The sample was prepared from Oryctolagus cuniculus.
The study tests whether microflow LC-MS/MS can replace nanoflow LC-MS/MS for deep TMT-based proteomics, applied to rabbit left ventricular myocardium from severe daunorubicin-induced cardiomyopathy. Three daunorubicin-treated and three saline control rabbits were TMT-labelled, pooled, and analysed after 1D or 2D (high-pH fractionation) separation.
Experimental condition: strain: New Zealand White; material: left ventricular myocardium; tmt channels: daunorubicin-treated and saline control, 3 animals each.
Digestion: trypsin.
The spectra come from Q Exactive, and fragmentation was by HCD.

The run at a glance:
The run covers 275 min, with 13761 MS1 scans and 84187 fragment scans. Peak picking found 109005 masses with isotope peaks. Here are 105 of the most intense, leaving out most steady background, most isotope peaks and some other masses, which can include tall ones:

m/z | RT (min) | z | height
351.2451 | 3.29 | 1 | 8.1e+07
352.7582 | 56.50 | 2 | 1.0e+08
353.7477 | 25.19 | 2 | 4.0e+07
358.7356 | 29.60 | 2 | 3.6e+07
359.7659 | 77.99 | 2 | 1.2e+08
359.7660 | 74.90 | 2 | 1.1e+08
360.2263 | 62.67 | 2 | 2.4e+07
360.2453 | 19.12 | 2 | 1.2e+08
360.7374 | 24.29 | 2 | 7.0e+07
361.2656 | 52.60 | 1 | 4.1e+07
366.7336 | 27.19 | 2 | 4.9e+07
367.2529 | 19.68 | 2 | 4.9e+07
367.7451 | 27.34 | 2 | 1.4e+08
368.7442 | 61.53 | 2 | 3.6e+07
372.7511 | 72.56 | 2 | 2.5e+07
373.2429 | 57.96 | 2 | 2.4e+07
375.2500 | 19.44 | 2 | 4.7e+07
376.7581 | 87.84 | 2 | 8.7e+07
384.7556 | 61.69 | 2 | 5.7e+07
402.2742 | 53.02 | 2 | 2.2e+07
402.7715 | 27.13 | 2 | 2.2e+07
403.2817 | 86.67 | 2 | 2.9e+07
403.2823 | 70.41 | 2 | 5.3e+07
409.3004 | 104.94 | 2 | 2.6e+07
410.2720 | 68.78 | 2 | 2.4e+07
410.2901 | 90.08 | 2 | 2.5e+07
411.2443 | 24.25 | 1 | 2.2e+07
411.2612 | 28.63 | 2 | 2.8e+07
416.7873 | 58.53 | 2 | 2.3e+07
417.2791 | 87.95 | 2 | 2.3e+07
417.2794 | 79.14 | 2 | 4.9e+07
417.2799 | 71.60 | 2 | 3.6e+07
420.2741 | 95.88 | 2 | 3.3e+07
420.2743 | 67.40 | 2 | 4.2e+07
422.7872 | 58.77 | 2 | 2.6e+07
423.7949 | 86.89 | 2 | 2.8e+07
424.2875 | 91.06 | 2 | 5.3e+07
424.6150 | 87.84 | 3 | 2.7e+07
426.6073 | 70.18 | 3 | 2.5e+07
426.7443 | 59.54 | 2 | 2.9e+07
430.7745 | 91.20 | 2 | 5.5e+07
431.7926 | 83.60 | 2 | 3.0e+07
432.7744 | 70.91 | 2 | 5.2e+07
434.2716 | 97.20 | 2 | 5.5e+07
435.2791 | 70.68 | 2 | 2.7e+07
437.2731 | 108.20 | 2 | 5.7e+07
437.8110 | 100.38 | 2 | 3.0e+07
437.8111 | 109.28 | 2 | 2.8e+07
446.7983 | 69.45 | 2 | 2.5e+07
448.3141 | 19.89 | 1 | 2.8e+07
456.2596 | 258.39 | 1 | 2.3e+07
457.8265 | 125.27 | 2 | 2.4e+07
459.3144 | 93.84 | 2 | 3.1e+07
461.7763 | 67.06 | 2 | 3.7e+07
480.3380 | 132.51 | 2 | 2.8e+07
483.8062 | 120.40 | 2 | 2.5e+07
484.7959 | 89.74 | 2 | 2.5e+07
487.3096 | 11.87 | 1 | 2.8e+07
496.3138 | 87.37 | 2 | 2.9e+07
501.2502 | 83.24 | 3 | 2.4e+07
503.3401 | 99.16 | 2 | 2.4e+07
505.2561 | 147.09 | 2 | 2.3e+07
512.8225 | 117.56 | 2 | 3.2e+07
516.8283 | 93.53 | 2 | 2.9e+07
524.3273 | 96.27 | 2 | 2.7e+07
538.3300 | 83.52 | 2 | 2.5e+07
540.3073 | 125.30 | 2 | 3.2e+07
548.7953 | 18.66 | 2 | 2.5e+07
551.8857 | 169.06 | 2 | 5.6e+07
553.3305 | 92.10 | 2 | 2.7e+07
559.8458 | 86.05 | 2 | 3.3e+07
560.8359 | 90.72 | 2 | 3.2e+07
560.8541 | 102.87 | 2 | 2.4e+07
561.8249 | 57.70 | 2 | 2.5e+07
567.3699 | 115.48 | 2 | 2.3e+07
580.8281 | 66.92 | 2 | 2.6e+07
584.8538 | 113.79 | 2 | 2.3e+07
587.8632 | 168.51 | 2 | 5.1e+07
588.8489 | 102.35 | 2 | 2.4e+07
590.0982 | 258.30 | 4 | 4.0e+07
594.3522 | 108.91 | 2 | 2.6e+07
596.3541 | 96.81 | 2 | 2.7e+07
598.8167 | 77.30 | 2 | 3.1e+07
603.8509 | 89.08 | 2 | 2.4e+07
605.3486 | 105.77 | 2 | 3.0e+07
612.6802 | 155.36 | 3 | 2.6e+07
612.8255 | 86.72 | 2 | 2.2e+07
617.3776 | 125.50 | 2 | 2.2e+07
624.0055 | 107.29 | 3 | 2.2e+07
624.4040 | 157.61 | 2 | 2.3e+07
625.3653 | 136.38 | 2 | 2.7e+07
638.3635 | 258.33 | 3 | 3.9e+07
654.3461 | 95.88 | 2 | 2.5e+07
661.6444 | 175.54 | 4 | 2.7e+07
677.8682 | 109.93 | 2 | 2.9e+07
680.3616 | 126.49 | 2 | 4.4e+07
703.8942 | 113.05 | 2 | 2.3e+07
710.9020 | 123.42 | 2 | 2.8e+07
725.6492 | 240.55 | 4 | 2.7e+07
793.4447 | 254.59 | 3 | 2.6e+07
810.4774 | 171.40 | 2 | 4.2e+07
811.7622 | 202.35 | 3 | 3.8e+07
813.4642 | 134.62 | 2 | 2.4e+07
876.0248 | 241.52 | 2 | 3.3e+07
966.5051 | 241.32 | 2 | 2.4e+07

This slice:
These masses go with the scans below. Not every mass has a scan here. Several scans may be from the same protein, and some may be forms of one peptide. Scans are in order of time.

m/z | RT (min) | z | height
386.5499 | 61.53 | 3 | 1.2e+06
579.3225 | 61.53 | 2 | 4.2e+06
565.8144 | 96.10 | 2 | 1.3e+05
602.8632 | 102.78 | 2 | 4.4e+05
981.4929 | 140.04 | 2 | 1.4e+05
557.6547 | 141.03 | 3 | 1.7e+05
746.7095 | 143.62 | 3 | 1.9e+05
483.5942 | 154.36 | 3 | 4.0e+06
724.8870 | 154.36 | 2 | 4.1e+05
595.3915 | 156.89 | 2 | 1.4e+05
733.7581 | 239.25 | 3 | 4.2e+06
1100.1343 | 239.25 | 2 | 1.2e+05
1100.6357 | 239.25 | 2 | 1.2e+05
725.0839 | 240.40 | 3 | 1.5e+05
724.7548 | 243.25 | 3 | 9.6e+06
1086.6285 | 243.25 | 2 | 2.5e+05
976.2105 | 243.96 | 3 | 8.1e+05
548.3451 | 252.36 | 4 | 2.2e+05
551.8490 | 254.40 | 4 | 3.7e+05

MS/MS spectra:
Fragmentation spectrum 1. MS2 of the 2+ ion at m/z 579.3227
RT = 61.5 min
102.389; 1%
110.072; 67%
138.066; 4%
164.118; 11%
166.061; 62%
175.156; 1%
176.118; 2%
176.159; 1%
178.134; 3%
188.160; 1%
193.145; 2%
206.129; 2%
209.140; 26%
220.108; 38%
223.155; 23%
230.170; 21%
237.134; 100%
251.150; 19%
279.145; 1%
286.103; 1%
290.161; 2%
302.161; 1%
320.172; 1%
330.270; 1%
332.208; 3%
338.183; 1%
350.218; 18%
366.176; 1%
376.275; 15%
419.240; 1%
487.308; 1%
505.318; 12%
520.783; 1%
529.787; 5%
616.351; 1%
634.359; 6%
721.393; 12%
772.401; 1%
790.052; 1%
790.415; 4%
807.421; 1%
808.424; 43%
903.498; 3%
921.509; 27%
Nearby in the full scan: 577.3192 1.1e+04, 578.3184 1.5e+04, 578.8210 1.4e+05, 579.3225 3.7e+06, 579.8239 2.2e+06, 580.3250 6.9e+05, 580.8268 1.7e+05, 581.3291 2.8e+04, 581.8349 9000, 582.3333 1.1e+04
Explained peaks:
m/z 376.275: y1 +K[TMT6plex]
m/z 505.318: y2 +E
m/z 634.359: y3 +E
m/z 721.393: y4 +S
m/z 808.424: y5 +S
m/z 921.509: y6 +L
m/z 529.787: y7^2+ +H
m/z 237.134: b2 +VH
m/z 350.218: b3 +L
m/z 487.308: y2-H2O
m/z 616.351: y3-H2O
m/z 790.415: y5-H2O
m/z 903.498: y6-H2O
m/z 520.783: y7-H2O^2+
m/z 332.208: b3-H2O
m/z 419.240: b4-H2O
m/z 209.140: a2
m/z 223.155: int(HL-CO)
m/z 251.150: int(HL)
m/z 320.172: int(HLS-H2O)
m/z 338.183: int(HLS)
m/z 110.072: imm. H
m/z 230.170: intact tag
Peptide: VHLSSEEK[TMT6plex] [0.99]
Source protein: Hemoglobin subunit beta-1/2 (HBB1, P02057) (or a close relative)

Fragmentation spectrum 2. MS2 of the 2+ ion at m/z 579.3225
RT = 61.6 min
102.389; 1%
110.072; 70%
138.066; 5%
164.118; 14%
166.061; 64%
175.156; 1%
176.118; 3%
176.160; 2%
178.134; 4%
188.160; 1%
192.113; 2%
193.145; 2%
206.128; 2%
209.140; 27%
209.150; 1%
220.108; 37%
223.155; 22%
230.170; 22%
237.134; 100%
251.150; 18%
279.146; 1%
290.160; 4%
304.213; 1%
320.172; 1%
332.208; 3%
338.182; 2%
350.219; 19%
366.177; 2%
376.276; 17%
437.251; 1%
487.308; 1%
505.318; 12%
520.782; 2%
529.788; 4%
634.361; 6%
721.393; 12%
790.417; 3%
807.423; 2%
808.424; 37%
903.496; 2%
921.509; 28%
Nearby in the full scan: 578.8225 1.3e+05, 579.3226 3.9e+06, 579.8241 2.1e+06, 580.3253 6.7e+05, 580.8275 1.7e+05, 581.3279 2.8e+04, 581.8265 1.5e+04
Same precursor as scan 1 and at about the same time. Recurring here: scan 1's b3, y1, y2, y3, y4, y5, y6 and y7^2+.
Explained peaks:
m/z 376.276: y1 +K[TMT6plex]
m/z 505.318: y2 +E
m/z 634.361: y3 +E
m/z 721.393: y4 +S
m/z 808.424: y5 +S
m/z 921.509: y6 +L
m/z 529.788: y7^2+ +H
m/z 237.134: b2 +VH
m/z 350.219: b3 +L
m/z 437.251: b4 +S
m/z 487.308: y2-H2O
m/z 790.417: y5-H2O
m/z 903.496: y6-H2O
m/z 520.782: y7-H2O^2+
m/z 332.208: b3-H2O
m/z 209.140: a2
m/z 223.155: int(HL-CO)
m/z 251.150: int(HL)
m/z 320.172: int(HLS-H2O)
m/z 338.182: int(HLS)
m/z 110.072: imm. H
m/z 230.170: intact tag
Peptide: VHLSSEEK[TMT6plex] [0.99]
Source protein: Hemoglobin subunit beta-1/2 (HBB1, P02057) (or a close relative)

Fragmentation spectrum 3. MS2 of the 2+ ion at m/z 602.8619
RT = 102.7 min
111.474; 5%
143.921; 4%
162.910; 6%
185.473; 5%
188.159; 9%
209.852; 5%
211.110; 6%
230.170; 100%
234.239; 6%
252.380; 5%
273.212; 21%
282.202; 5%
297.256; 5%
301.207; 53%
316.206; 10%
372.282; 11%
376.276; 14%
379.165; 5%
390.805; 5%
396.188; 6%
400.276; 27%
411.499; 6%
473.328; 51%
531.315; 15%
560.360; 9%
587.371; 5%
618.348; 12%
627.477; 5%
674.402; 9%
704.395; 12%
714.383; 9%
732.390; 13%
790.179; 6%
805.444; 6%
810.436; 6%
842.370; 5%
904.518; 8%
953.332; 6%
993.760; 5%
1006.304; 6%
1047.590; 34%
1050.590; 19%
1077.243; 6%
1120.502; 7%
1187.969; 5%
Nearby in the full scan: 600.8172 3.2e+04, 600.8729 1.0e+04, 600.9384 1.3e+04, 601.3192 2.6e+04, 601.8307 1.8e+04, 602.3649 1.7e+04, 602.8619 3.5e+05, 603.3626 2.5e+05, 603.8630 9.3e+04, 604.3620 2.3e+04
Explained peaks:
m/z 376.276: y1 +K[TMT6plex]
m/z 473.328: y2 +P
m/z 587.371: y3 +N
m/z 674.402: y4 +S
m/z 805.444: y5 +M
m/z 904.518: y6 +V
m/z 301.207: b1 +[TMT6plex]-A
m/z 400.276: b2 +V
m/z 531.315: b3 +M
m/z 618.348: b4 +S
m/z 732.390: b5 +N
m/z 714.383: b5-H2O
m/z 273.212: a1
m/z 372.282: a2
m/z 704.395: a5
m/z 230.170: intact tag
Peptide: [TMT6plex]-AVMSNPK[TMT6plex] [0.99]
Source protein: a variant or close relative of Hemoglobin subunit beta-1/2 (HBB1, P02057)

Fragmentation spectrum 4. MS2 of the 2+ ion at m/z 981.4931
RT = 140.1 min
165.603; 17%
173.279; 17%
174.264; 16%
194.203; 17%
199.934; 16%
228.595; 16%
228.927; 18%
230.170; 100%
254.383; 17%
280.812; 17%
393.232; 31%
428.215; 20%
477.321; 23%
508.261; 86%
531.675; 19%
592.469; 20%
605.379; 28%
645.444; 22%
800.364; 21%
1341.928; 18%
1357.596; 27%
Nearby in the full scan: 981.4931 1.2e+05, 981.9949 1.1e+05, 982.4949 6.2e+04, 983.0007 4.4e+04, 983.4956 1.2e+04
Explained peaks:
m/z 477.321: y2 +TK[TMT6plex]
m/z 605.379: y4 +GA
m/z 393.232: b1 +[TMT6plex]-Y
m/z 508.261: b2 +D
m/z 800.364: b4 +YE
m/z 1357.596: b9
m/z 230.170: intact tag
Peptide: [TMT6plex]-YDYEEVEAEGATK[TMT6plex] [0.90]
Source protein: Phosphoglucomutase-1 (PGM1, P00949)

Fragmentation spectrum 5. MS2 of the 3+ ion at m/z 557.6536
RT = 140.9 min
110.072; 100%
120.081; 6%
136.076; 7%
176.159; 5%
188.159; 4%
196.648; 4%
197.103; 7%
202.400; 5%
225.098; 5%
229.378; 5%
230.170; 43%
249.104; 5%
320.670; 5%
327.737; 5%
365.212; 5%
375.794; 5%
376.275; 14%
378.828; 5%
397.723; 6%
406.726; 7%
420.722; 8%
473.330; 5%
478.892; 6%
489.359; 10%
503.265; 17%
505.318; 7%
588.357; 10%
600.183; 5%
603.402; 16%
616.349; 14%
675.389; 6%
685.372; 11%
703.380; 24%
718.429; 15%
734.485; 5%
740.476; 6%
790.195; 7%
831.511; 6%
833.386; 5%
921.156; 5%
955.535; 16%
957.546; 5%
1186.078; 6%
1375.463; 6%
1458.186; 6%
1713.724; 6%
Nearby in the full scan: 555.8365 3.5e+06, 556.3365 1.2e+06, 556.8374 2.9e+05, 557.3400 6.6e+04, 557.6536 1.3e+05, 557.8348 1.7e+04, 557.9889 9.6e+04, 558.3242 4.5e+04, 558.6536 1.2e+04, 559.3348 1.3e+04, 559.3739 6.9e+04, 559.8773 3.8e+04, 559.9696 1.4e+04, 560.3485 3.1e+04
Explained peaks:
m/z 376.275: y1 +K[TMT6plex]
m/z 489.359: y2 +L
m/z 603.402: y3 +N
m/z 718.429: y4 +D
m/z 831.511: y5 +L
m/z 503.265: b3 +[TMT6plex]-SEG
m/z 616.349: b4 +L
m/z 703.380: b5 +S
m/z 420.722: b6^2+ +H
m/z 685.372: b5-H2O
m/z 588.357: a4
m/z 675.389: a5
m/z 197.103: int(SH-CO)
m/z 225.098: int(SH)
m/z 110.072: imm. H
m/z 230.170: intact tag
Peptide: [TMT6plex]-SEGLSHLDNLK[TMT6plex] [0.99]
Source protein: Hemoglobin subunit beta-1/2 (HBB1, P02057) (or a close relative)

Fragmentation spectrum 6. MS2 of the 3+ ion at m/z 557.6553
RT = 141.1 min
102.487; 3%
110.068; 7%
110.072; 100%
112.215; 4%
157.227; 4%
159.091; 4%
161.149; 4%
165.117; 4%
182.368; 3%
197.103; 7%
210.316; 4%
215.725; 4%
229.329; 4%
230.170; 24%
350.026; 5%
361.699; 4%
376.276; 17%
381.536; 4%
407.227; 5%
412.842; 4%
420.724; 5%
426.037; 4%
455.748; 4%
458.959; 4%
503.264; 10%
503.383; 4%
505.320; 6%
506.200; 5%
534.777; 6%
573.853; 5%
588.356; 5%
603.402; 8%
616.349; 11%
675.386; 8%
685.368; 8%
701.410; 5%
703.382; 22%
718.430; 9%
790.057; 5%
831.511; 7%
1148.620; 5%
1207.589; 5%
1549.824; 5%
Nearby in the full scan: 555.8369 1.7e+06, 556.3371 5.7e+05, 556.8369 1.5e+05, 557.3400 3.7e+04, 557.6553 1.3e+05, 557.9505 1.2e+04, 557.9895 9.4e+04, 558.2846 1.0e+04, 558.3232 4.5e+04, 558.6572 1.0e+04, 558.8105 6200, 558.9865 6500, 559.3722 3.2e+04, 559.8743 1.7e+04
The same precursor as scan 5 and at about the same time. Recurring here: that scan's b3, b4, b5, b6^2+, y1, y3, y4 and y5.
Explained peaks:
m/z 376.276: y1 +K[TMT6plex]
m/z 603.402: y3 +NL
m/z 718.430: y4 +D
m/z 831.511: y5 +L
m/z 503.264: b3 +[TMT6plex]-SEG
m/z 616.349: b4 +L
m/z 703.382: b5 +S
m/z 420.724: b6^2+ +H
m/z 534.777: b8^2+ +LD
m/z 685.368: b5-H2O
m/z 588.356: a4
m/z 675.386: a5
m/z 110.072: imm. H
m/z 230.170: intact tag
Peptide: [TMT6plex]-SEGLSHLDNLK[TMT6plex] [0.99]
Source protein: Hemoglobin subunit beta-1/2 (HBB1, P02057) (or a close relative)

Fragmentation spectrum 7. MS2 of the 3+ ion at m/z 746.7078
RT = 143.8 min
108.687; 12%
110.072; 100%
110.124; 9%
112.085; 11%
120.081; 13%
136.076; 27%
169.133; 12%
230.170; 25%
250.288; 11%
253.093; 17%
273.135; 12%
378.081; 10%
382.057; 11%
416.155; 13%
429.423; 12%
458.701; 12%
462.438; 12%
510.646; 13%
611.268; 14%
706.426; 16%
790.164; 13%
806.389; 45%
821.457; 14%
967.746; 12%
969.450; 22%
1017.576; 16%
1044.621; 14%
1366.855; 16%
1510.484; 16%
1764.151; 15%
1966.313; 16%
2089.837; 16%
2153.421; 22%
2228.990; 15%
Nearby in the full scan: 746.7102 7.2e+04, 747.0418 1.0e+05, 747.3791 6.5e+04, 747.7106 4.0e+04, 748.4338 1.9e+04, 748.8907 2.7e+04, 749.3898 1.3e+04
Explained peaks:
m/z 706.426: y5
m/z 821.457: y6 +D
m/z 1017.576: y8 +PV
m/z 806.389: b5
m/z 969.450: b6 +Y
m/z 611.268: b8^2+ +HD
m/z 253.093: int(HD)
m/z 416.155: int(YHD)
m/z 110.072: imm. H
m/z 120.081: imm. F
m/z 136.076: imm. Y
m/z 230.170: intact tag
Peptide: [TMT6plex]-ADNFEYHDPVDGSVSK[TMT6plex] [0.90]
Source protein: Phosphoglucomutase-1 (PGM1, P00949)

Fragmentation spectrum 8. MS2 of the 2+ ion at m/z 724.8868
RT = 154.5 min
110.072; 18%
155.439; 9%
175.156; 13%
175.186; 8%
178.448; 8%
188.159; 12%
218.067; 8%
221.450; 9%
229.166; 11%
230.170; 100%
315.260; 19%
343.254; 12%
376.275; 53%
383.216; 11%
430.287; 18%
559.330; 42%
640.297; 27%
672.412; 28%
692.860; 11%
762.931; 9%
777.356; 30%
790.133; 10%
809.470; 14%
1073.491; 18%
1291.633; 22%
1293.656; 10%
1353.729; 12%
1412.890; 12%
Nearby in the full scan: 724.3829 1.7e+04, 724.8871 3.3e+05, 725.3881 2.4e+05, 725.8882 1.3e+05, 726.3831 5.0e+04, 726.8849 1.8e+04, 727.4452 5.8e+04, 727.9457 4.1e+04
Explained peaks:
m/z 376.275: y1 +K[TMT6plex]
m/z 640.297: y3 +C[Methylthio]D
m/z 777.356: y4 +H
m/z 343.254: b1 +[TMT6plex]-L
m/z 430.287: b2 +S
m/z 559.330: b3 +E
m/z 672.412: b4 +L
m/z 809.470: b5 +H
m/z 1073.491: b7 +C[Methylthio]D
m/z 315.260: a1
m/z 110.072: imm. H
m/z 230.170: intact tag
Peptide: [TMT6plex]-LSELHC[Methylthio]DK[TMT6plex] [0.99]
Source protein: Hemoglobin subunit beta-1/2 (HBB1, P02057) (or a close relative)

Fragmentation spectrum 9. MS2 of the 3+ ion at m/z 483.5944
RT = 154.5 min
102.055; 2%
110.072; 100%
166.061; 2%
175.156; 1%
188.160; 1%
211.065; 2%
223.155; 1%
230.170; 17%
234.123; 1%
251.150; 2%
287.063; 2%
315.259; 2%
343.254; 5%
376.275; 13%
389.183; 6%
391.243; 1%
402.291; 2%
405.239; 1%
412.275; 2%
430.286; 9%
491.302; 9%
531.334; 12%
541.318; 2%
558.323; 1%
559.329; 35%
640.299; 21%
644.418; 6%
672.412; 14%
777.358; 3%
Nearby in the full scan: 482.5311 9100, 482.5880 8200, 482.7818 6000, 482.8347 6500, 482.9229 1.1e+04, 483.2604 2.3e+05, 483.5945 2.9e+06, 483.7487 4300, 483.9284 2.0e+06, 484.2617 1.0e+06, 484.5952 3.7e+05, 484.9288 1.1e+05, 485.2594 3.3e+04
The same neutral mass as scan 8, at another charge and at about the same time. Shared peaks include scan 8's b1, b2, b3, b4, y1, y3 and y4.
Explained peaks:
m/z 376.275: y1 +K[TMT6plex]
m/z 491.302: y2 +D
m/z 640.299: y3 +C[Methylthio]
m/z 777.358: y4 +H
m/z 389.183: y4^2+
m/z 343.254: b1 +[TMT6plex]-L
m/z 430.286: b2 +S
m/z 559.329: b3 +E
m/z 672.412: b4 +L
m/z 405.239: b5^2+ +H
m/z 412.275: b2-H2O
m/z 541.318: b3-H2O
m/z 315.259: a1
m/z 402.291: a2
m/z 531.334: a3
m/z 644.418: a4
m/z 223.155: int(LH-CO)
m/z 251.150: int(LH)
m/z 287.063: int(HC[Methylthio])
m/z 102.055: imm. E
m/z 110.072: imm. H
m/z 230.170: intact tag
Peptide: [TMT6plex]-LSELHC[Methylthio]DK[TMT6plex] [0.99]
Source protein: Hemoglobin subunit beta-1/2 (HBB1, P02057) (or a close relative)

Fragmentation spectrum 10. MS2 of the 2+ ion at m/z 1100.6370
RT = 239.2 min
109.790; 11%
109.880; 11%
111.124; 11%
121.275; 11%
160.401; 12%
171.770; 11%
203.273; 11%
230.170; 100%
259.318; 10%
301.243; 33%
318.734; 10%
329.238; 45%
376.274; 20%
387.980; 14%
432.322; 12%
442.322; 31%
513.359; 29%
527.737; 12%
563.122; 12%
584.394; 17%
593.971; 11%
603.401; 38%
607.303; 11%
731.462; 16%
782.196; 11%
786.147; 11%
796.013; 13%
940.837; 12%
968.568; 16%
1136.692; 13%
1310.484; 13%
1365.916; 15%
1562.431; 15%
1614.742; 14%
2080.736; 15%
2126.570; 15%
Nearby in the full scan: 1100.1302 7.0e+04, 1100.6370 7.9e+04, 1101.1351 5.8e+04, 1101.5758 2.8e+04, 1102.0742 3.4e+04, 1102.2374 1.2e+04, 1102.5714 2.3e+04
Explained peaks:
m/z 376.274: y1 +K[TMT6plex]
m/z 603.401: y3 +NL
m/z 968.568: y6 +HLD
m/z 329.238: b1 +[TMT6plex]-V
m/z 442.322: b2 +L
m/z 513.359: b3 +A
m/z 584.394: b4 +A
m/z 731.462: b5 +F
m/z 301.243: a1
m/z 230.170: intact tag
Peptide: [TMT6plex]-VLAAFSEGLNHLDNLK[TMT6plex] as its M+1 isotope [0.99]
Source protein: a variant or close relative of Hemoglobin subunit beta-1/2 (HBB1, P02057)

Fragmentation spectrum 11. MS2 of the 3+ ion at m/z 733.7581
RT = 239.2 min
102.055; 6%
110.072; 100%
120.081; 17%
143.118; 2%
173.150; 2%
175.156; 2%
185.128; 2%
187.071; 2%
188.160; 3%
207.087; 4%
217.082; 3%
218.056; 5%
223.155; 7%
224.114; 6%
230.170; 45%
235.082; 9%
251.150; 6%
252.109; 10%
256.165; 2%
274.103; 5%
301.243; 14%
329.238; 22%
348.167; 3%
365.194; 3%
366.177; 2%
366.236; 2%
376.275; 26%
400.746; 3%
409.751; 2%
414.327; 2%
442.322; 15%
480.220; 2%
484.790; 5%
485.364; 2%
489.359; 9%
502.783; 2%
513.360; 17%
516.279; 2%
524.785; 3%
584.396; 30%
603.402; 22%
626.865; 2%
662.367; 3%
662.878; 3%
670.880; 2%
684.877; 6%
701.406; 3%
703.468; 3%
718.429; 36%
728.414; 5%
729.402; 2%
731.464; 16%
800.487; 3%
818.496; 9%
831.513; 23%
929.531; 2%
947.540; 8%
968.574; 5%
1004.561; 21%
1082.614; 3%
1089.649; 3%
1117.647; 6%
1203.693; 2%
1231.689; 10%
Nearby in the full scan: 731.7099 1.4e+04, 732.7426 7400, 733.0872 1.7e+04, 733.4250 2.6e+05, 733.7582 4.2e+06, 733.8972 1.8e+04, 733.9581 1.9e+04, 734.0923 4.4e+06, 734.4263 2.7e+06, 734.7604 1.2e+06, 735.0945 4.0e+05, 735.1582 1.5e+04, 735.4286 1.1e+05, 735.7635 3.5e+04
Explained peaks:
m/z 376.275: y1 +K[TMT6plex]
m/z 489.359: y2 +L
m/z 603.402: y3 +N
m/z 718.429: y4 +D
m/z 831.513: y5 +L
m/z 968.574: y6 +H
m/z 484.790: y6^2+
m/z 1082.614: y7 +N
m/z 626.865: y9^2+ +GL
m/z 329.238: b1 +[TMT6plex]-V
m/z 442.322: b2 +L
m/z 513.360: b3 +A
m/z 584.396: b4 +A
m/z 731.464: b5 +F
m/z 818.496: b6 +S
m/z 947.540: b7 +E
m/z 1004.561: b8 +G
m/z 1117.647: b9 +L
m/z 1231.689: b10 +N
m/z 684.877: b11^2+ +H
m/z 701.406: y4-NH3
m/z 800.487: b6-H2O
m/z 929.531: b7-H2O
m/z 301.243: a1
m/z 414.327: a2
m/z 485.364: a3
m/z 703.468: a5
m/z 1089.649: a9
m/z 1203.693: a10
m/z 185.128: int(LA)
m/z 187.071: int(EG)
m/z 217.082: int(SE)
m/z 223.155: int(HL-CO)
m/z 224.114: int(NH-CO)
m/z 251.150: int(HL)
m/z 252.109: int(NH)
m/z 256.165: int(LAA)
m/z 274.103: int(SEG)
m/z 365.194: int(LNH)
m/z 366.177: int(HLD)
m/z 480.220: int(NHLD)
m/z 102.055: imm. E
m/z 110.072: imm. H
m/z 120.081: imm. F
m/z 230.170: intact tag
Peptide: [TMT6plex]-VLAAFSEGLNHLDNLK[TMT6plex] [0.99]
Source protein: a variant or close relative of Hemoglobin subunit beta-1/2 (HBB1, P02057)

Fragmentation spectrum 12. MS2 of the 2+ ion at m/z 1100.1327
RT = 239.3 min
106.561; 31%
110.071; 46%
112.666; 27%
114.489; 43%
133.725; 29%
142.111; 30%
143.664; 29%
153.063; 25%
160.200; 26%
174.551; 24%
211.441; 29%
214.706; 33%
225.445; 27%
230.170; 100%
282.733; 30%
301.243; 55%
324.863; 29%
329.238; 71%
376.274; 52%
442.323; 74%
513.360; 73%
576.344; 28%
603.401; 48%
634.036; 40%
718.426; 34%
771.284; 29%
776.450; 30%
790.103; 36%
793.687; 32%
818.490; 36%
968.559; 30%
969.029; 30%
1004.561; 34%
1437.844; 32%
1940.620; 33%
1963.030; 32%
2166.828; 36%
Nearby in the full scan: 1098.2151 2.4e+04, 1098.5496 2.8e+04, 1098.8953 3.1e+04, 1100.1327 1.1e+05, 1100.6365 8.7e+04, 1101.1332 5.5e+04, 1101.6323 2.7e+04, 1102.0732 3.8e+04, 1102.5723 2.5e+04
Same neutral mass as scan 11, at another charge and at about the same time. Shared peaks include that scan's b2, b3, b6, b8, y1, y3, y4 and y6.
Explained peaks:
m/z 376.274: y1 +K[TMT6plex]
m/z 603.401: y3 +NL
m/z 718.426: y4 +D
m/z 968.559: y6 +HL
m/z 329.238: b1 +[TMT6plex]-V
m/z 442.323: b2 +L
m/z 513.360: b3 +A
m/z 818.490: b6 +AFS
m/z 1004.561: b8 +EG
m/z 301.243: a1
m/z 110.071: imm. H
m/z 230.170: intact tag
Peptide: [TMT6plex]-VLAAFSEGLNHLDNLK[TMT6plex] [0.99]
Source protein: a variant or close relative of Hemoglobin subunit beta-1/2 (HBB1, P02057)

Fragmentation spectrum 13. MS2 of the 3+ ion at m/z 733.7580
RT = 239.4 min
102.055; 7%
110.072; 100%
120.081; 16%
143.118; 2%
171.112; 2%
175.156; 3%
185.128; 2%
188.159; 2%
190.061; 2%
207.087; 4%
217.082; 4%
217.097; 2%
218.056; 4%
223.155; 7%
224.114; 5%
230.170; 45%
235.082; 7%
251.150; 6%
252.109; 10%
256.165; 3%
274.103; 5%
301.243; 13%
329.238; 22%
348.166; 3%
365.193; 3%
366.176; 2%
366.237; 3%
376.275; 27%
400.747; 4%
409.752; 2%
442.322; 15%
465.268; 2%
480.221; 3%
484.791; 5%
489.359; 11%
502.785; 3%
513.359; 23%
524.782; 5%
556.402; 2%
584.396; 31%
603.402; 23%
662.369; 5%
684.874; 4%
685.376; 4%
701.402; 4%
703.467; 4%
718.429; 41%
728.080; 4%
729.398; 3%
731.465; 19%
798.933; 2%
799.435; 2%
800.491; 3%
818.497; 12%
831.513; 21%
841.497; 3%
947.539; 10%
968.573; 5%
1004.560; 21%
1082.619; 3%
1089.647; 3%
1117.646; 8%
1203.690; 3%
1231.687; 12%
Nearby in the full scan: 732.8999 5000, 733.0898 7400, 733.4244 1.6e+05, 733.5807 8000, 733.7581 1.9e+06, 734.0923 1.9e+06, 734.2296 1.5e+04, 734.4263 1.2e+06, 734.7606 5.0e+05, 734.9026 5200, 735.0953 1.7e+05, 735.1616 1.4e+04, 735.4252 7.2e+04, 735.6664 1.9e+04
Same precursor as scan 11 and at about the same time. Shared peaks include scan 11's y1, y2, y3, y4, y5, y6, y6^2+ and y7.
Explained peaks:
m/z 376.275: y1 +K[TMT6plex]
m/z 489.359: y2 +L
m/z 603.402: y3 +N
m/z 718.429: y4 +D
m/z 831.513: y5 +L
m/z 968.573: y6 +H
m/z 484.791: y6^2+
m/z 1082.619: y7 +N
m/z 329.238: b1 +[TMT6plex]-V
m/z 442.322: b2 +L
m/z 513.359: b3 +A
m/z 584.396: b4 +A
m/z 731.465: b5 +F
m/z 818.497: b6 +S
m/z 947.539: b7 +E
m/z 1004.560: b8 +G
m/z 1117.646: b9 +L
m/z 1231.687: b10 +N
m/z 684.874: b11^2+ +H
m/z 798.933: b13^2+ +LD
m/z 701.402: y4-NH3
m/z 799.435: y12-H2O^2+
m/z 800.491: b6-H2O
m/z 301.243: a1
m/z 556.402: a4
m/z 703.467: a5
m/z 1089.647: a9
m/z 1203.690: a10
m/z 728.080: prec-NH3^3+
m/z 143.118: int(GL-CO)
m/z 171.112: int(GL)
m/z 185.128: int(LA)
m/z 217.082: int(SE)
m/z 223.155: int(HL-CO)
m/z 224.114: int(NH-CO)
m/z 251.150: int(HL)
m/z 252.109: int(NH)
m/z 256.165: int(LAA)
m/z 274.103: int(SEG)
m/z 365.193: int(LNH)
m/z 366.176: int(HLD)
m/z 480.221: int(NHLD)
m/z 102.055: imm. E
m/z 110.072: imm. H
m/z 120.081: imm. F
m/z 230.170: intact tag
m/z 685.376: b11^2+ 13C
Peptide: [TMT6plex]-VLAAFSEGLNHLDNLK[TMT6plex] [0.99]
Source protein: a variant or close relative of Hemoglobin subunit beta-1/2 (HBB1, P02057)

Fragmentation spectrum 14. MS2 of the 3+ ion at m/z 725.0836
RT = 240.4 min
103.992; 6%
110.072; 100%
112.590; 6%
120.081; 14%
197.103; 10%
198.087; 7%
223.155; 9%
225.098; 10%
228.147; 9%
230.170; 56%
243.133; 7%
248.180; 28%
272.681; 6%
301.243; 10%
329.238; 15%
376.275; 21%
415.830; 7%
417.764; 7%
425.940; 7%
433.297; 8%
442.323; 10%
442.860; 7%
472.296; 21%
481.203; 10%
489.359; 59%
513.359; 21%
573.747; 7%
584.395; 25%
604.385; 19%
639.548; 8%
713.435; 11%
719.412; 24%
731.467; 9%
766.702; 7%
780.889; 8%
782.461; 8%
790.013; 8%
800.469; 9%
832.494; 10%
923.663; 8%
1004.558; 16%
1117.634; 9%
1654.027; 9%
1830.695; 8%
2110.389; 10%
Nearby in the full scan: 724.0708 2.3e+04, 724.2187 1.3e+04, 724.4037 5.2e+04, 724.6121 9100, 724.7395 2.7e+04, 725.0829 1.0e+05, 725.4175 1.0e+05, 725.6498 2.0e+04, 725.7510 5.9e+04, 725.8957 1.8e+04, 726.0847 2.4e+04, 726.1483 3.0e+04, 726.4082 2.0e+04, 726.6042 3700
Explained peaks:
m/z 376.275: y1 +K[TMT6plex]
m/z 489.359: y2 +L
m/z 604.385: y3 +N[Deamidated]
m/z 719.412: y4 +D
m/z 832.494: y5 +L
m/z 329.238: b1 +[TMT6plex]-V
m/z 442.323: b2 +L
m/z 513.359: b3 +A
m/z 584.395: b4 +A
m/z 731.467: b5 +F
m/z 1004.558: b8 +SEG
m/z 1117.634: b9 +L
m/z 301.243: a1
m/z 197.103: int(SH-CO)
m/z 225.098: int(SH)
m/z 481.203: int(HLDN[Deamidated])
m/z 110.072: imm. H
m/z 120.081: imm. F
m/z 230.170: intact tag
Peptide: [TMT6plex]-VLAAFSEGLSHLDN[Deamidated]LK[TMT6plex] [0.99]
Source protein: Hemoglobin subunit beta-1/2 (HBB1, P02057) (or a close relative)

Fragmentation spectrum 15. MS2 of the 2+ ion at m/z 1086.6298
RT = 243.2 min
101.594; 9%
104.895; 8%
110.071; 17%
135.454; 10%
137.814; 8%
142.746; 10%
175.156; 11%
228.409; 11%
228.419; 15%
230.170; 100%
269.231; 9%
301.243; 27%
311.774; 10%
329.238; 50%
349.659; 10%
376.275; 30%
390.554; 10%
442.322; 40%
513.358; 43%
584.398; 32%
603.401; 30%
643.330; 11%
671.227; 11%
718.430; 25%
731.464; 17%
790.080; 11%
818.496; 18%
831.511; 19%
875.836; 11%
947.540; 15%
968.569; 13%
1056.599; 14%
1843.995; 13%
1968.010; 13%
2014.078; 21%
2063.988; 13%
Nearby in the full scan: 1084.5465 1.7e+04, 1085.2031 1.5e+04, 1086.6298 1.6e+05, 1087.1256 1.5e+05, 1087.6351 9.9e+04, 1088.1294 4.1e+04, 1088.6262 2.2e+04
Compared with scan 14, the neutral mass is about 0.98 Da lighter. Shared peaks include scan 14's b1, b2, b3, b4, b5 and y1. Shifted by that mass: scan 14's y3 to 603.401, y4 to 718.430, y5 to 831.511.
Explained peaks:
m/z 376.275: y1 +K[TMT6plex]
m/z 603.401: y3 +NL
m/z 718.430: y4 +D
m/z 831.511: y5 +L
m/z 968.569: y6 +H
m/z 1843.995: y15
m/z 329.238: b1 +[TMT6plex]-V
m/z 442.322: b2 +L
m/z 513.358: b3 +A
m/z 584.398: b4 +A
m/z 731.464: b5 +F
m/z 818.496: b6 +S
m/z 947.540: b7 +E
m/z 301.243: a1
m/z 110.071: imm. H
m/z 230.170: intact tag
Peptide: [TMT6plex]-VLAAFSEGLSHLDNLK[TMT6plex] [0.99]
Source protein: Hemoglobin subunit beta-1/2 (HBB1, P02057) (or a close relative)

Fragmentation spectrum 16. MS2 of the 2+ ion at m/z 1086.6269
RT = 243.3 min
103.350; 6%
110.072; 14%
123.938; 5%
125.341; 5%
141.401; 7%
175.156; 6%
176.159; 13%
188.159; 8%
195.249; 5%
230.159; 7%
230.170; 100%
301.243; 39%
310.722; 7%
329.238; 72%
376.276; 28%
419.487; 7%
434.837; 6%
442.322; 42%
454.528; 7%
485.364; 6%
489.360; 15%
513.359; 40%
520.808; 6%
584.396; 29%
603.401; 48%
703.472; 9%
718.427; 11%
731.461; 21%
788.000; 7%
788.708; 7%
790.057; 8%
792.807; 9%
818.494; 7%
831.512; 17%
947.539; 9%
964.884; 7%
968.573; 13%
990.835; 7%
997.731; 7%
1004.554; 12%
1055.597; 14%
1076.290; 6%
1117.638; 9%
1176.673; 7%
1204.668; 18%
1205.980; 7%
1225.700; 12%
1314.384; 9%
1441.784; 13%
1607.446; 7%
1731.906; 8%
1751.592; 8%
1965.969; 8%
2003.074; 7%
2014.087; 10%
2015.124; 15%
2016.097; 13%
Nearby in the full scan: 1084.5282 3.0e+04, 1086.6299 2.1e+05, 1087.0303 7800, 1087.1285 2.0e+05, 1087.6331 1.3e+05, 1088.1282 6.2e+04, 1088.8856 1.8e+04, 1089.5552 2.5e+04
Same precursor as scan 15 and at about the same time. The peaks in common include that scan's b5, b6, b7, y1, y3, y4, y5 and y6.
Explained peaks:
m/z 376.276: y1 +K[TMT6plex]
m/z 489.360: y2 +L
m/z 603.401: y3 +N
m/z 718.427: y4 +D
m/z 831.512: y5 +L
m/z 968.573: y6 +H
m/z 1055.597: y7 +S
m/z 1225.700: y9 +GL
m/z 1441.784: y11 +SE
m/z 329.238: b1 +[TMT6plex]-V
m/z 442.322: b2 +L
m/z 513.359: b3 +A
m/z 584.396: b4 +A
m/z 731.461: b5 +F
m/z 818.494: b6 +S
m/z 947.539: b7 +E
m/z 1004.554: b8 +G
m/z 1117.638: b9 +L
m/z 1204.668: b10 +S
m/z 301.243: a1
m/z 485.364: a3
m/z 703.472: a5
m/z 1176.673: a10
m/z 110.072: imm. H
m/z 230.170: intact tag
Peptide: [TMT6plex]-VLAAFSEGLSHLDNLK[TMT6plex] [0.99]
Source protein: Hemoglobin subunit beta-1/2 (HBB1, P02057) (or a close relative)

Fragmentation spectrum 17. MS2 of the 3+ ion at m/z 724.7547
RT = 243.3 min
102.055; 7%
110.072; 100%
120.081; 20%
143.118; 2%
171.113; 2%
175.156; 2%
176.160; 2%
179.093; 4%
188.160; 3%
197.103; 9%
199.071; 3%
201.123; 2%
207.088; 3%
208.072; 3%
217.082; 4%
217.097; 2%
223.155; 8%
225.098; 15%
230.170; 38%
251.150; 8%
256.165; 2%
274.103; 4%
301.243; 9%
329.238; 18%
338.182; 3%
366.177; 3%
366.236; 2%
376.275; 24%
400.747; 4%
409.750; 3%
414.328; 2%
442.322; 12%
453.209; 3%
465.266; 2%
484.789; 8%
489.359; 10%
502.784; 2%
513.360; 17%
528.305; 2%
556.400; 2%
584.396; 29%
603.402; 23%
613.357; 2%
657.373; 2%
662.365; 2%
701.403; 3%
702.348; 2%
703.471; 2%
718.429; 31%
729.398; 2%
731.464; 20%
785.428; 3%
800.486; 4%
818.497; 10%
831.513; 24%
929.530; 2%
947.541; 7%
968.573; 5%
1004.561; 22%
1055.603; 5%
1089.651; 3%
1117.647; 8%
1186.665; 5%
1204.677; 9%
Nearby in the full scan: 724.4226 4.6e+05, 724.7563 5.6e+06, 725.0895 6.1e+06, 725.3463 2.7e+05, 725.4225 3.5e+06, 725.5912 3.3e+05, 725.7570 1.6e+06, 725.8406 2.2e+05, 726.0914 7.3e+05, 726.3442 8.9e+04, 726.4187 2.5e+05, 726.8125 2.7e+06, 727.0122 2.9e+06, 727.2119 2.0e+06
Same neutral mass as scan 15, in a different charge state and at about the same time. Recurring here: that scan's b5, b6, b7, y1, y3, y4, y5 and y6.
Explained peaks:
m/z 376.275: y1 +K[TMT6plex]
m/z 489.359: y2 +L
m/z 603.402: y3 +N
m/z 718.429: y4 +D
m/z 831.513: y5 +L
m/z 968.573: y6 +H
m/z 484.789: y6^2+
m/z 1055.603: y7 +S
m/z 528.305: y7^2+
m/z 613.357: y9^2+ +GL
m/z 329.238: b1 +[TMT6plex]-V
m/z 442.322: b2 +L
m/z 513.360: b3 +A
m/z 584.396: b4 +A
m/z 731.464: b5 +F
m/z 818.497: b6 +S
m/z 947.541: b7 +E
m/z 1004.561: b8 +G
m/z 1117.647: b9 +L
m/z 1204.677: b10 +S
m/z 785.428: b13^2+ +HLD
m/z 701.403: y4-NH3
m/z 800.486: b6-H2O
m/z 929.530: b7-H2O
m/z 1186.665: b10-H2O
m/z 662.365: b11-H2O^2+
m/z 301.243: a1
m/z 414.328: a2
m/z 556.400: a4
m/z 703.471: a5
m/z 1089.651: a9
m/z 143.118: int(GL-CO)
m/z 171.113: int(GL)
m/z 197.103: int(SH-CO)
m/z 199.071: int(SE-H2O)
m/z 201.123: int(LS)
m/z 207.088: int(SH-H2O)
m/z 217.082: int(SE)
m/z 223.155: int(HL-CO)
m/z 225.098: int(SH)
m/z 251.150: int(HL)
m/z 256.165: int(LAA)
m/z 274.103: int(SEG)
m/z 338.182: int(LSH)
m/z 366.177: int(HLD)
m/z 453.209: int(SHLD)
m/z 102.055: imm. E
m/z 110.072: imm. H
m/z 120.081: imm. F
m/z 230.170: intact tag
Peptide: [TMT6plex]-VLAAFSEGLSHLDNLK[TMT6plex] [0.99]
Source protein: Hemoglobin subunit beta-1/2 (HBB1, P02057) (or a close relative)

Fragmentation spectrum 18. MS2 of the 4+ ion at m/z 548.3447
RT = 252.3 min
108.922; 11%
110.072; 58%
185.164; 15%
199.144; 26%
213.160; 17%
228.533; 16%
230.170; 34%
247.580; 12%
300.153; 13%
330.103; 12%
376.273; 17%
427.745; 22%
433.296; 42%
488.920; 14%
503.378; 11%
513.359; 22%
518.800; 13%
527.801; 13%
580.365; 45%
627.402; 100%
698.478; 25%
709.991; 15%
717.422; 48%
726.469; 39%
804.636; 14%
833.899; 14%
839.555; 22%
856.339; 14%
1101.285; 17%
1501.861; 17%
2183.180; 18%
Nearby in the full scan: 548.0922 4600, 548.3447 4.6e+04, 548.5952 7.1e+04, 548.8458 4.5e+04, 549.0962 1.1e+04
Explained peaks:
m/z 376.273: y1 +K[TMT6plex]
m/z 433.296: y2 +G
m/z 580.365: y3 +F
m/z 717.422: y4 +H
m/z 427.745: y5^2+ +H
m/z 527.801: y7^2+ +LS
m/z 513.359: b3 +[TMT6plex]-LLG
m/z 627.402: b4 +N
m/z 726.469: b5 +V
m/z 839.555: b6 +L
m/z 518.800: y7-H2O^2+
m/z 698.478: a5
m/z 185.164: int(VL-CO)
m/z 199.144: int(VV)
m/z 213.160: int(VL)
m/z 110.072: imm. H
m/z 230.170: intact tag
Peptide: [TMT6plex]-LLGNVLVVVLSHHFGK[TMT6plex] [0.99]
Source protein: a variant or close relative of Hemoglobin subunit beta-1/2 (HBB1, P02057)

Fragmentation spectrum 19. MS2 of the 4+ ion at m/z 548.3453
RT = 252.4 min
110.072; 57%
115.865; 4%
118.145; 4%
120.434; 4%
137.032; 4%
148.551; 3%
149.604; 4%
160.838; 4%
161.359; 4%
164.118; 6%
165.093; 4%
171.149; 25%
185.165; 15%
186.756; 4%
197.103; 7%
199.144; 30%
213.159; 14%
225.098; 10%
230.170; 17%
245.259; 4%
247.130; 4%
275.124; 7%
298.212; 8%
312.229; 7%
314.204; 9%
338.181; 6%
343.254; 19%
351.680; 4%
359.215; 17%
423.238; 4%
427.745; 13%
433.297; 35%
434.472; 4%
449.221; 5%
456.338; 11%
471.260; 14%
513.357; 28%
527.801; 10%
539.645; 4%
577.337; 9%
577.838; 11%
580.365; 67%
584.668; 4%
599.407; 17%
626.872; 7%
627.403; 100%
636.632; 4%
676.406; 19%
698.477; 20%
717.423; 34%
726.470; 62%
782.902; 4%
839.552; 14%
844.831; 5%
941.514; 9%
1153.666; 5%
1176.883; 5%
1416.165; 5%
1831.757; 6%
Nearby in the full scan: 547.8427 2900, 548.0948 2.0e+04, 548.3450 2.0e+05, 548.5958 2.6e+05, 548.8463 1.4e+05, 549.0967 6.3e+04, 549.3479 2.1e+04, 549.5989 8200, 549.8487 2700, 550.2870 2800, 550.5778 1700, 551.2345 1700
The same precursor as scan 18 and at about the same time. Shared peaks include that scan's b4, b5, b6, y2, y3, y4, y5^2+ and y7^2+.
Explained peaks:
m/z 433.297: y2 +GK[TMT6plex]
m/z 580.365: y3 +F
m/z 717.423: y4 +H
m/z 359.215: y4^2+
m/z 427.745: y5^2+ +H
m/z 941.514: y6 +S
m/z 471.260: y6^2+
m/z 527.801: y7^2+ +L
m/z 1153.666: y8 +V
m/z 577.337: y8^2+
m/z 626.872: y9^2+ +V
m/z 676.406: y10^2+ +V
m/z 343.254: b1 +[TMT6plex]-L
m/z 456.338: b2 +L
m/z 513.357: b3 +G
m/z 627.403: b4 +N
m/z 726.470: b5 +V
m/z 839.552: b6 +L
m/z 599.407: a4
m/z 698.477: a5
m/z 171.149: int(VV-CO)
m/z 185.165: int(VL-CO)
m/z 197.103: int(SH-CO)
m/z 199.144: int(VV)
m/z 213.159: int(VL)
m/z 225.098: int(SH)
m/z 247.130: int(HH-CO)
m/z 275.124: int(HH)
m/z 298.212: int(VVV)
m/z 312.229: int(VLV)
m/z 338.181: int(LSH)
m/z 110.072: imm. H
m/z 230.170: intact tag
m/z 577.838: y8^2+ 13C
Peptide: [TMT6plex]-LLGNVLVVVLSHHFGK[TMT6plex] [0.99]
Source protein: a variant or close relative of Hemoglobin subunit beta-1/2 (HBB1, P02057)

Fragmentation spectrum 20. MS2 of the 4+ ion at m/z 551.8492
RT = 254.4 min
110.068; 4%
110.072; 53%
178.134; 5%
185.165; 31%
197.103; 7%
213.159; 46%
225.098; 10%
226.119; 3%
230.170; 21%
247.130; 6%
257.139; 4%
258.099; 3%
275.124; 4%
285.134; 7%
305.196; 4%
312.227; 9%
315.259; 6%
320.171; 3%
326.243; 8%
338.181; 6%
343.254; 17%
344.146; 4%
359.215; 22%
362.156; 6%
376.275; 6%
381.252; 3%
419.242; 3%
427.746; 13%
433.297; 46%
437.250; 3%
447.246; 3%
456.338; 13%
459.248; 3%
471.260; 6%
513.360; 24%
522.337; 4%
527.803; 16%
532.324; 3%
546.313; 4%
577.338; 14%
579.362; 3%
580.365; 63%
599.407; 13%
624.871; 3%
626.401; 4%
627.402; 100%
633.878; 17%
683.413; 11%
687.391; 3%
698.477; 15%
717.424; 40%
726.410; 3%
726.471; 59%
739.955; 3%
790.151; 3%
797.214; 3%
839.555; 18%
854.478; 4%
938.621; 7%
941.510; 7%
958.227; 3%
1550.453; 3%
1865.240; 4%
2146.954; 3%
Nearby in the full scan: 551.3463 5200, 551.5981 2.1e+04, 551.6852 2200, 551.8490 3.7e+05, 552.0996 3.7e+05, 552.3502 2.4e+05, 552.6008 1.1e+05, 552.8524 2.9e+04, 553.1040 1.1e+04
Explained peaks:
m/z 376.275: y1 +K[TMT6plex]
m/z 433.297: y2 +G
m/z 580.365: y3 +F
m/z 717.424: y4 +H
m/z 359.215: y4^2+
m/z 854.478: y5 +H
m/z 427.746: y5^2+
m/z 941.510: y6 +S
m/z 471.260: y6^2+
m/z 527.803: y7^2+ +L
m/z 577.338: y8^2+ +V
m/z 633.878: y9^2+ +I
m/z 683.413: y10^2+ +V
m/z 739.955: y11^2+ +L
m/z 343.254: b1 +[TMT6plex]-L
m/z 456.338: b2 +L
m/z 513.360: b3 +G
m/z 627.402: b4 +N
m/z 726.471: b5 +V
m/z 839.555: b6 +L
m/z 938.621: b7 +V
m/z 624.871: y9-H2O^2+
m/z 315.259: a1
m/z 599.407: a4
m/z 698.477: a5
m/z 185.165: int(VL-CO)
m/z 197.103: int(SH-CO)
m/z 213.159: int(VL)
m/z 225.098: int(SH)
m/z 247.130: int(HH-CO)
m/z 257.139: int(HF-CO)
m/z 275.124: int(HH)
m/z 285.134: int(HF)
m/z 312.227: int(VLV)
m/z 320.171: int(LSH-H2O)
m/z 326.243: int(LVI)
m/z 338.181: int(LSH)
m/z 344.146: int(SHH-H2O)
m/z 362.156: int(SHH)
m/z 437.250: int(VLSH)
m/z 110.072: imm. H
m/z 230.170: intact tag
Peptide: [TMT6plex]-LLGNVLVIVLSHHFGK[TMT6plex] [0.99]
Source protein: Hemoglobin subunit beta-1/2 (HBB1, P02057) (or a close relative)

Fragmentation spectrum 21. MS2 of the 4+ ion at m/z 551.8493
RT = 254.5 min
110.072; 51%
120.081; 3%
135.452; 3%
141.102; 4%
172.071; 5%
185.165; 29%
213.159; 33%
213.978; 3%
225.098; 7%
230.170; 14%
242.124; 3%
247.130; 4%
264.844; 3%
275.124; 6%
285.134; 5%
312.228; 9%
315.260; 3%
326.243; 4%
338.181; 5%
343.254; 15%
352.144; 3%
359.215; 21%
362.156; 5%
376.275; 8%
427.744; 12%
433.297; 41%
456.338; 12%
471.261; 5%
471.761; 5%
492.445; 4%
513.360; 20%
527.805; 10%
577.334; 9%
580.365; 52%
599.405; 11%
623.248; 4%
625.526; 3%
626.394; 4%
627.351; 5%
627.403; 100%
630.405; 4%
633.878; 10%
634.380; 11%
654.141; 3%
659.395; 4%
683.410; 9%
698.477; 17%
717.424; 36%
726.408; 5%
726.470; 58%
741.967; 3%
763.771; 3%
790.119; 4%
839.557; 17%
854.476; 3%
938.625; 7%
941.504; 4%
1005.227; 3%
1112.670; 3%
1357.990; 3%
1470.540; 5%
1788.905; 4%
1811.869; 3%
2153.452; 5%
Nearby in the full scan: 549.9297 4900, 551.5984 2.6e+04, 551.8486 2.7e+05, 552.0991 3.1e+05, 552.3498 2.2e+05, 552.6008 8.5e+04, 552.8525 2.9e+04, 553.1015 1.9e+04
The same precursor as scan 20 and at about the same time. Recurring here: that scan's y4^2+, y5, y5^2+, y6^2+, y7^2+, y8^2+, y9^2+ and y10^2+.
Explained peaks:
m/z 376.275: y1 +K[TMT6plex]
m/z 433.297: y2 +G
m/z 580.365: y3 +F
m/z 717.424: y4 +H
m/z 359.215: y4^2+
m/z 854.476: y5 +H
m/z 427.744: y5^2+
m/z 471.261: y6^2+ +S
m/z 527.805: y7^2+ +L
m/z 577.334: y8^2+ +V
m/z 633.878: y9^2+ +I
m/z 683.410: y10^2+ +V
m/z 343.254: b1 +[TMT6plex]-L
m/z 456.338: b2 +L
m/z 513.360: b3 +G
m/z 627.403: b4 +N
m/z 726.470: b5 +V
m/z 839.557: b6 +L
m/z 938.625: b7 +V
m/z 315.260: a1
m/z 599.405: a4
m/z 698.477: a5
m/z 172.071: int(GN)
m/z 185.165: int(VL-CO)
m/z 213.159: int(VL)
m/z 225.098: int(SH)
m/z 247.130: int(HH-CO)
m/z 275.124: int(HH)
m/z 285.134: int(HF)
m/z 312.228: int(VLV)
m/z 326.243: int(LVI)
m/z 338.181: int(LSH)
m/z 362.156: int(SHH)
m/z 110.072: imm. H
m/z 120.081: imm. F
m/z 230.170: intact tag
m/z 471.761: y6^2+ 13C
m/z 634.380: y9^2+ 13C
Peptide: [TMT6plex]-LLGNVLVIVLSHHFGK[TMT6plex] [0.99]
Source protein: Hemoglobin subunit beta-1/2 (HBB1, P02057) (or a close relative)

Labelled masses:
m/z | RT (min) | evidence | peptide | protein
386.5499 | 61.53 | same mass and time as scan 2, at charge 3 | VHLSSEEK[TMT6plex] | HBB1 (or a close relative)
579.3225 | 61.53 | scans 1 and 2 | VHLSSEEK[TMT6plex] | HBB1 (or a close relative)
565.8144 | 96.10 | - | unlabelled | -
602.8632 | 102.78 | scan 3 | [TMT6plex]-AVMSNPK[TMT6plex] | a variant or close relative of HBB1
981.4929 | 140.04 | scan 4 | [TMT6plex]-YDYEEVEAEGATK[TMT6plex] | PGM1
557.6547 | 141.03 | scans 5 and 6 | [TMT6plex]-SEGLSHLDNLK[TMT6plex] | HBB1 (or a close relative)
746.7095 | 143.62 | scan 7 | [TMT6plex]-ADNFEYHDPVDGSVSK[TMT6plex] | PGM1
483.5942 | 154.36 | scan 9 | [TMT6plex]-LSELHC[Methylthio]DK[TMT6plex] | HBB1 (or a close relative)
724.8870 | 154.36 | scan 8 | [TMT6plex]-LSELHC[Methylthio]DK[TMT6plex] | HBB1 (or a close relative)
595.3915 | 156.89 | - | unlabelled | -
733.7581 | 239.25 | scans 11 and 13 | [TMT6plex]-VLAAFSEGLNHLDNLK[TMT6plex] | a variant or close relative of HBB1
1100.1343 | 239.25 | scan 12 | [TMT6plex]-VLAAFSEGLNHLDNLK[TMT6plex] | a variant or close relative of HBB1
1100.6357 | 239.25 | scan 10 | [TMT6plex]-VLAAFSEGLNHLDNLK[TMT6plex] as its M+1 isotope | a variant or close relative of HBB1
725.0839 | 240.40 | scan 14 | [TMT6plex]-VLAAFSEGLSHLDN[Deamidated]LK[TMT6plex] | HBB1 (or a close relative)
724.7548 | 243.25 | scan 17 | [TMT6plex]-VLAAFSEGLSHLDNLK[TMT6plex] | HBB1 (or a close relative)
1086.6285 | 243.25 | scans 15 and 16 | [TMT6plex]-VLAAFSEGLSHLDNLK[TMT6plex] | HBB1 (or a close relative)
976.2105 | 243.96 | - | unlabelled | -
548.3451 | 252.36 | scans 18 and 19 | [TMT6plex]-LLGNVLVVVLSHHFGK[TMT6plex] | a variant or close relative of HBB1
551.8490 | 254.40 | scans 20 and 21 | [TMT6plex]-LLGNVLVIVLSHHFGK[TMT6plex] | HBB1 (or a close relative)

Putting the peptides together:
- Scans 1, 2, 3, 5, 6, 8, 9, 10, 11, 12, 13, 14, 15, 16, 17, 18, 19, 20 and 21: 8 peptides of Hemoglobin subunit beta-1/2 (HBB1, P02057) or of its close relatives.
- Scans 4 and 7: 2 peptides of Phosphoglucomutase-1 (PGM1, P00949). These scans cover residues 428-440 and 471-486 of its 562 residues.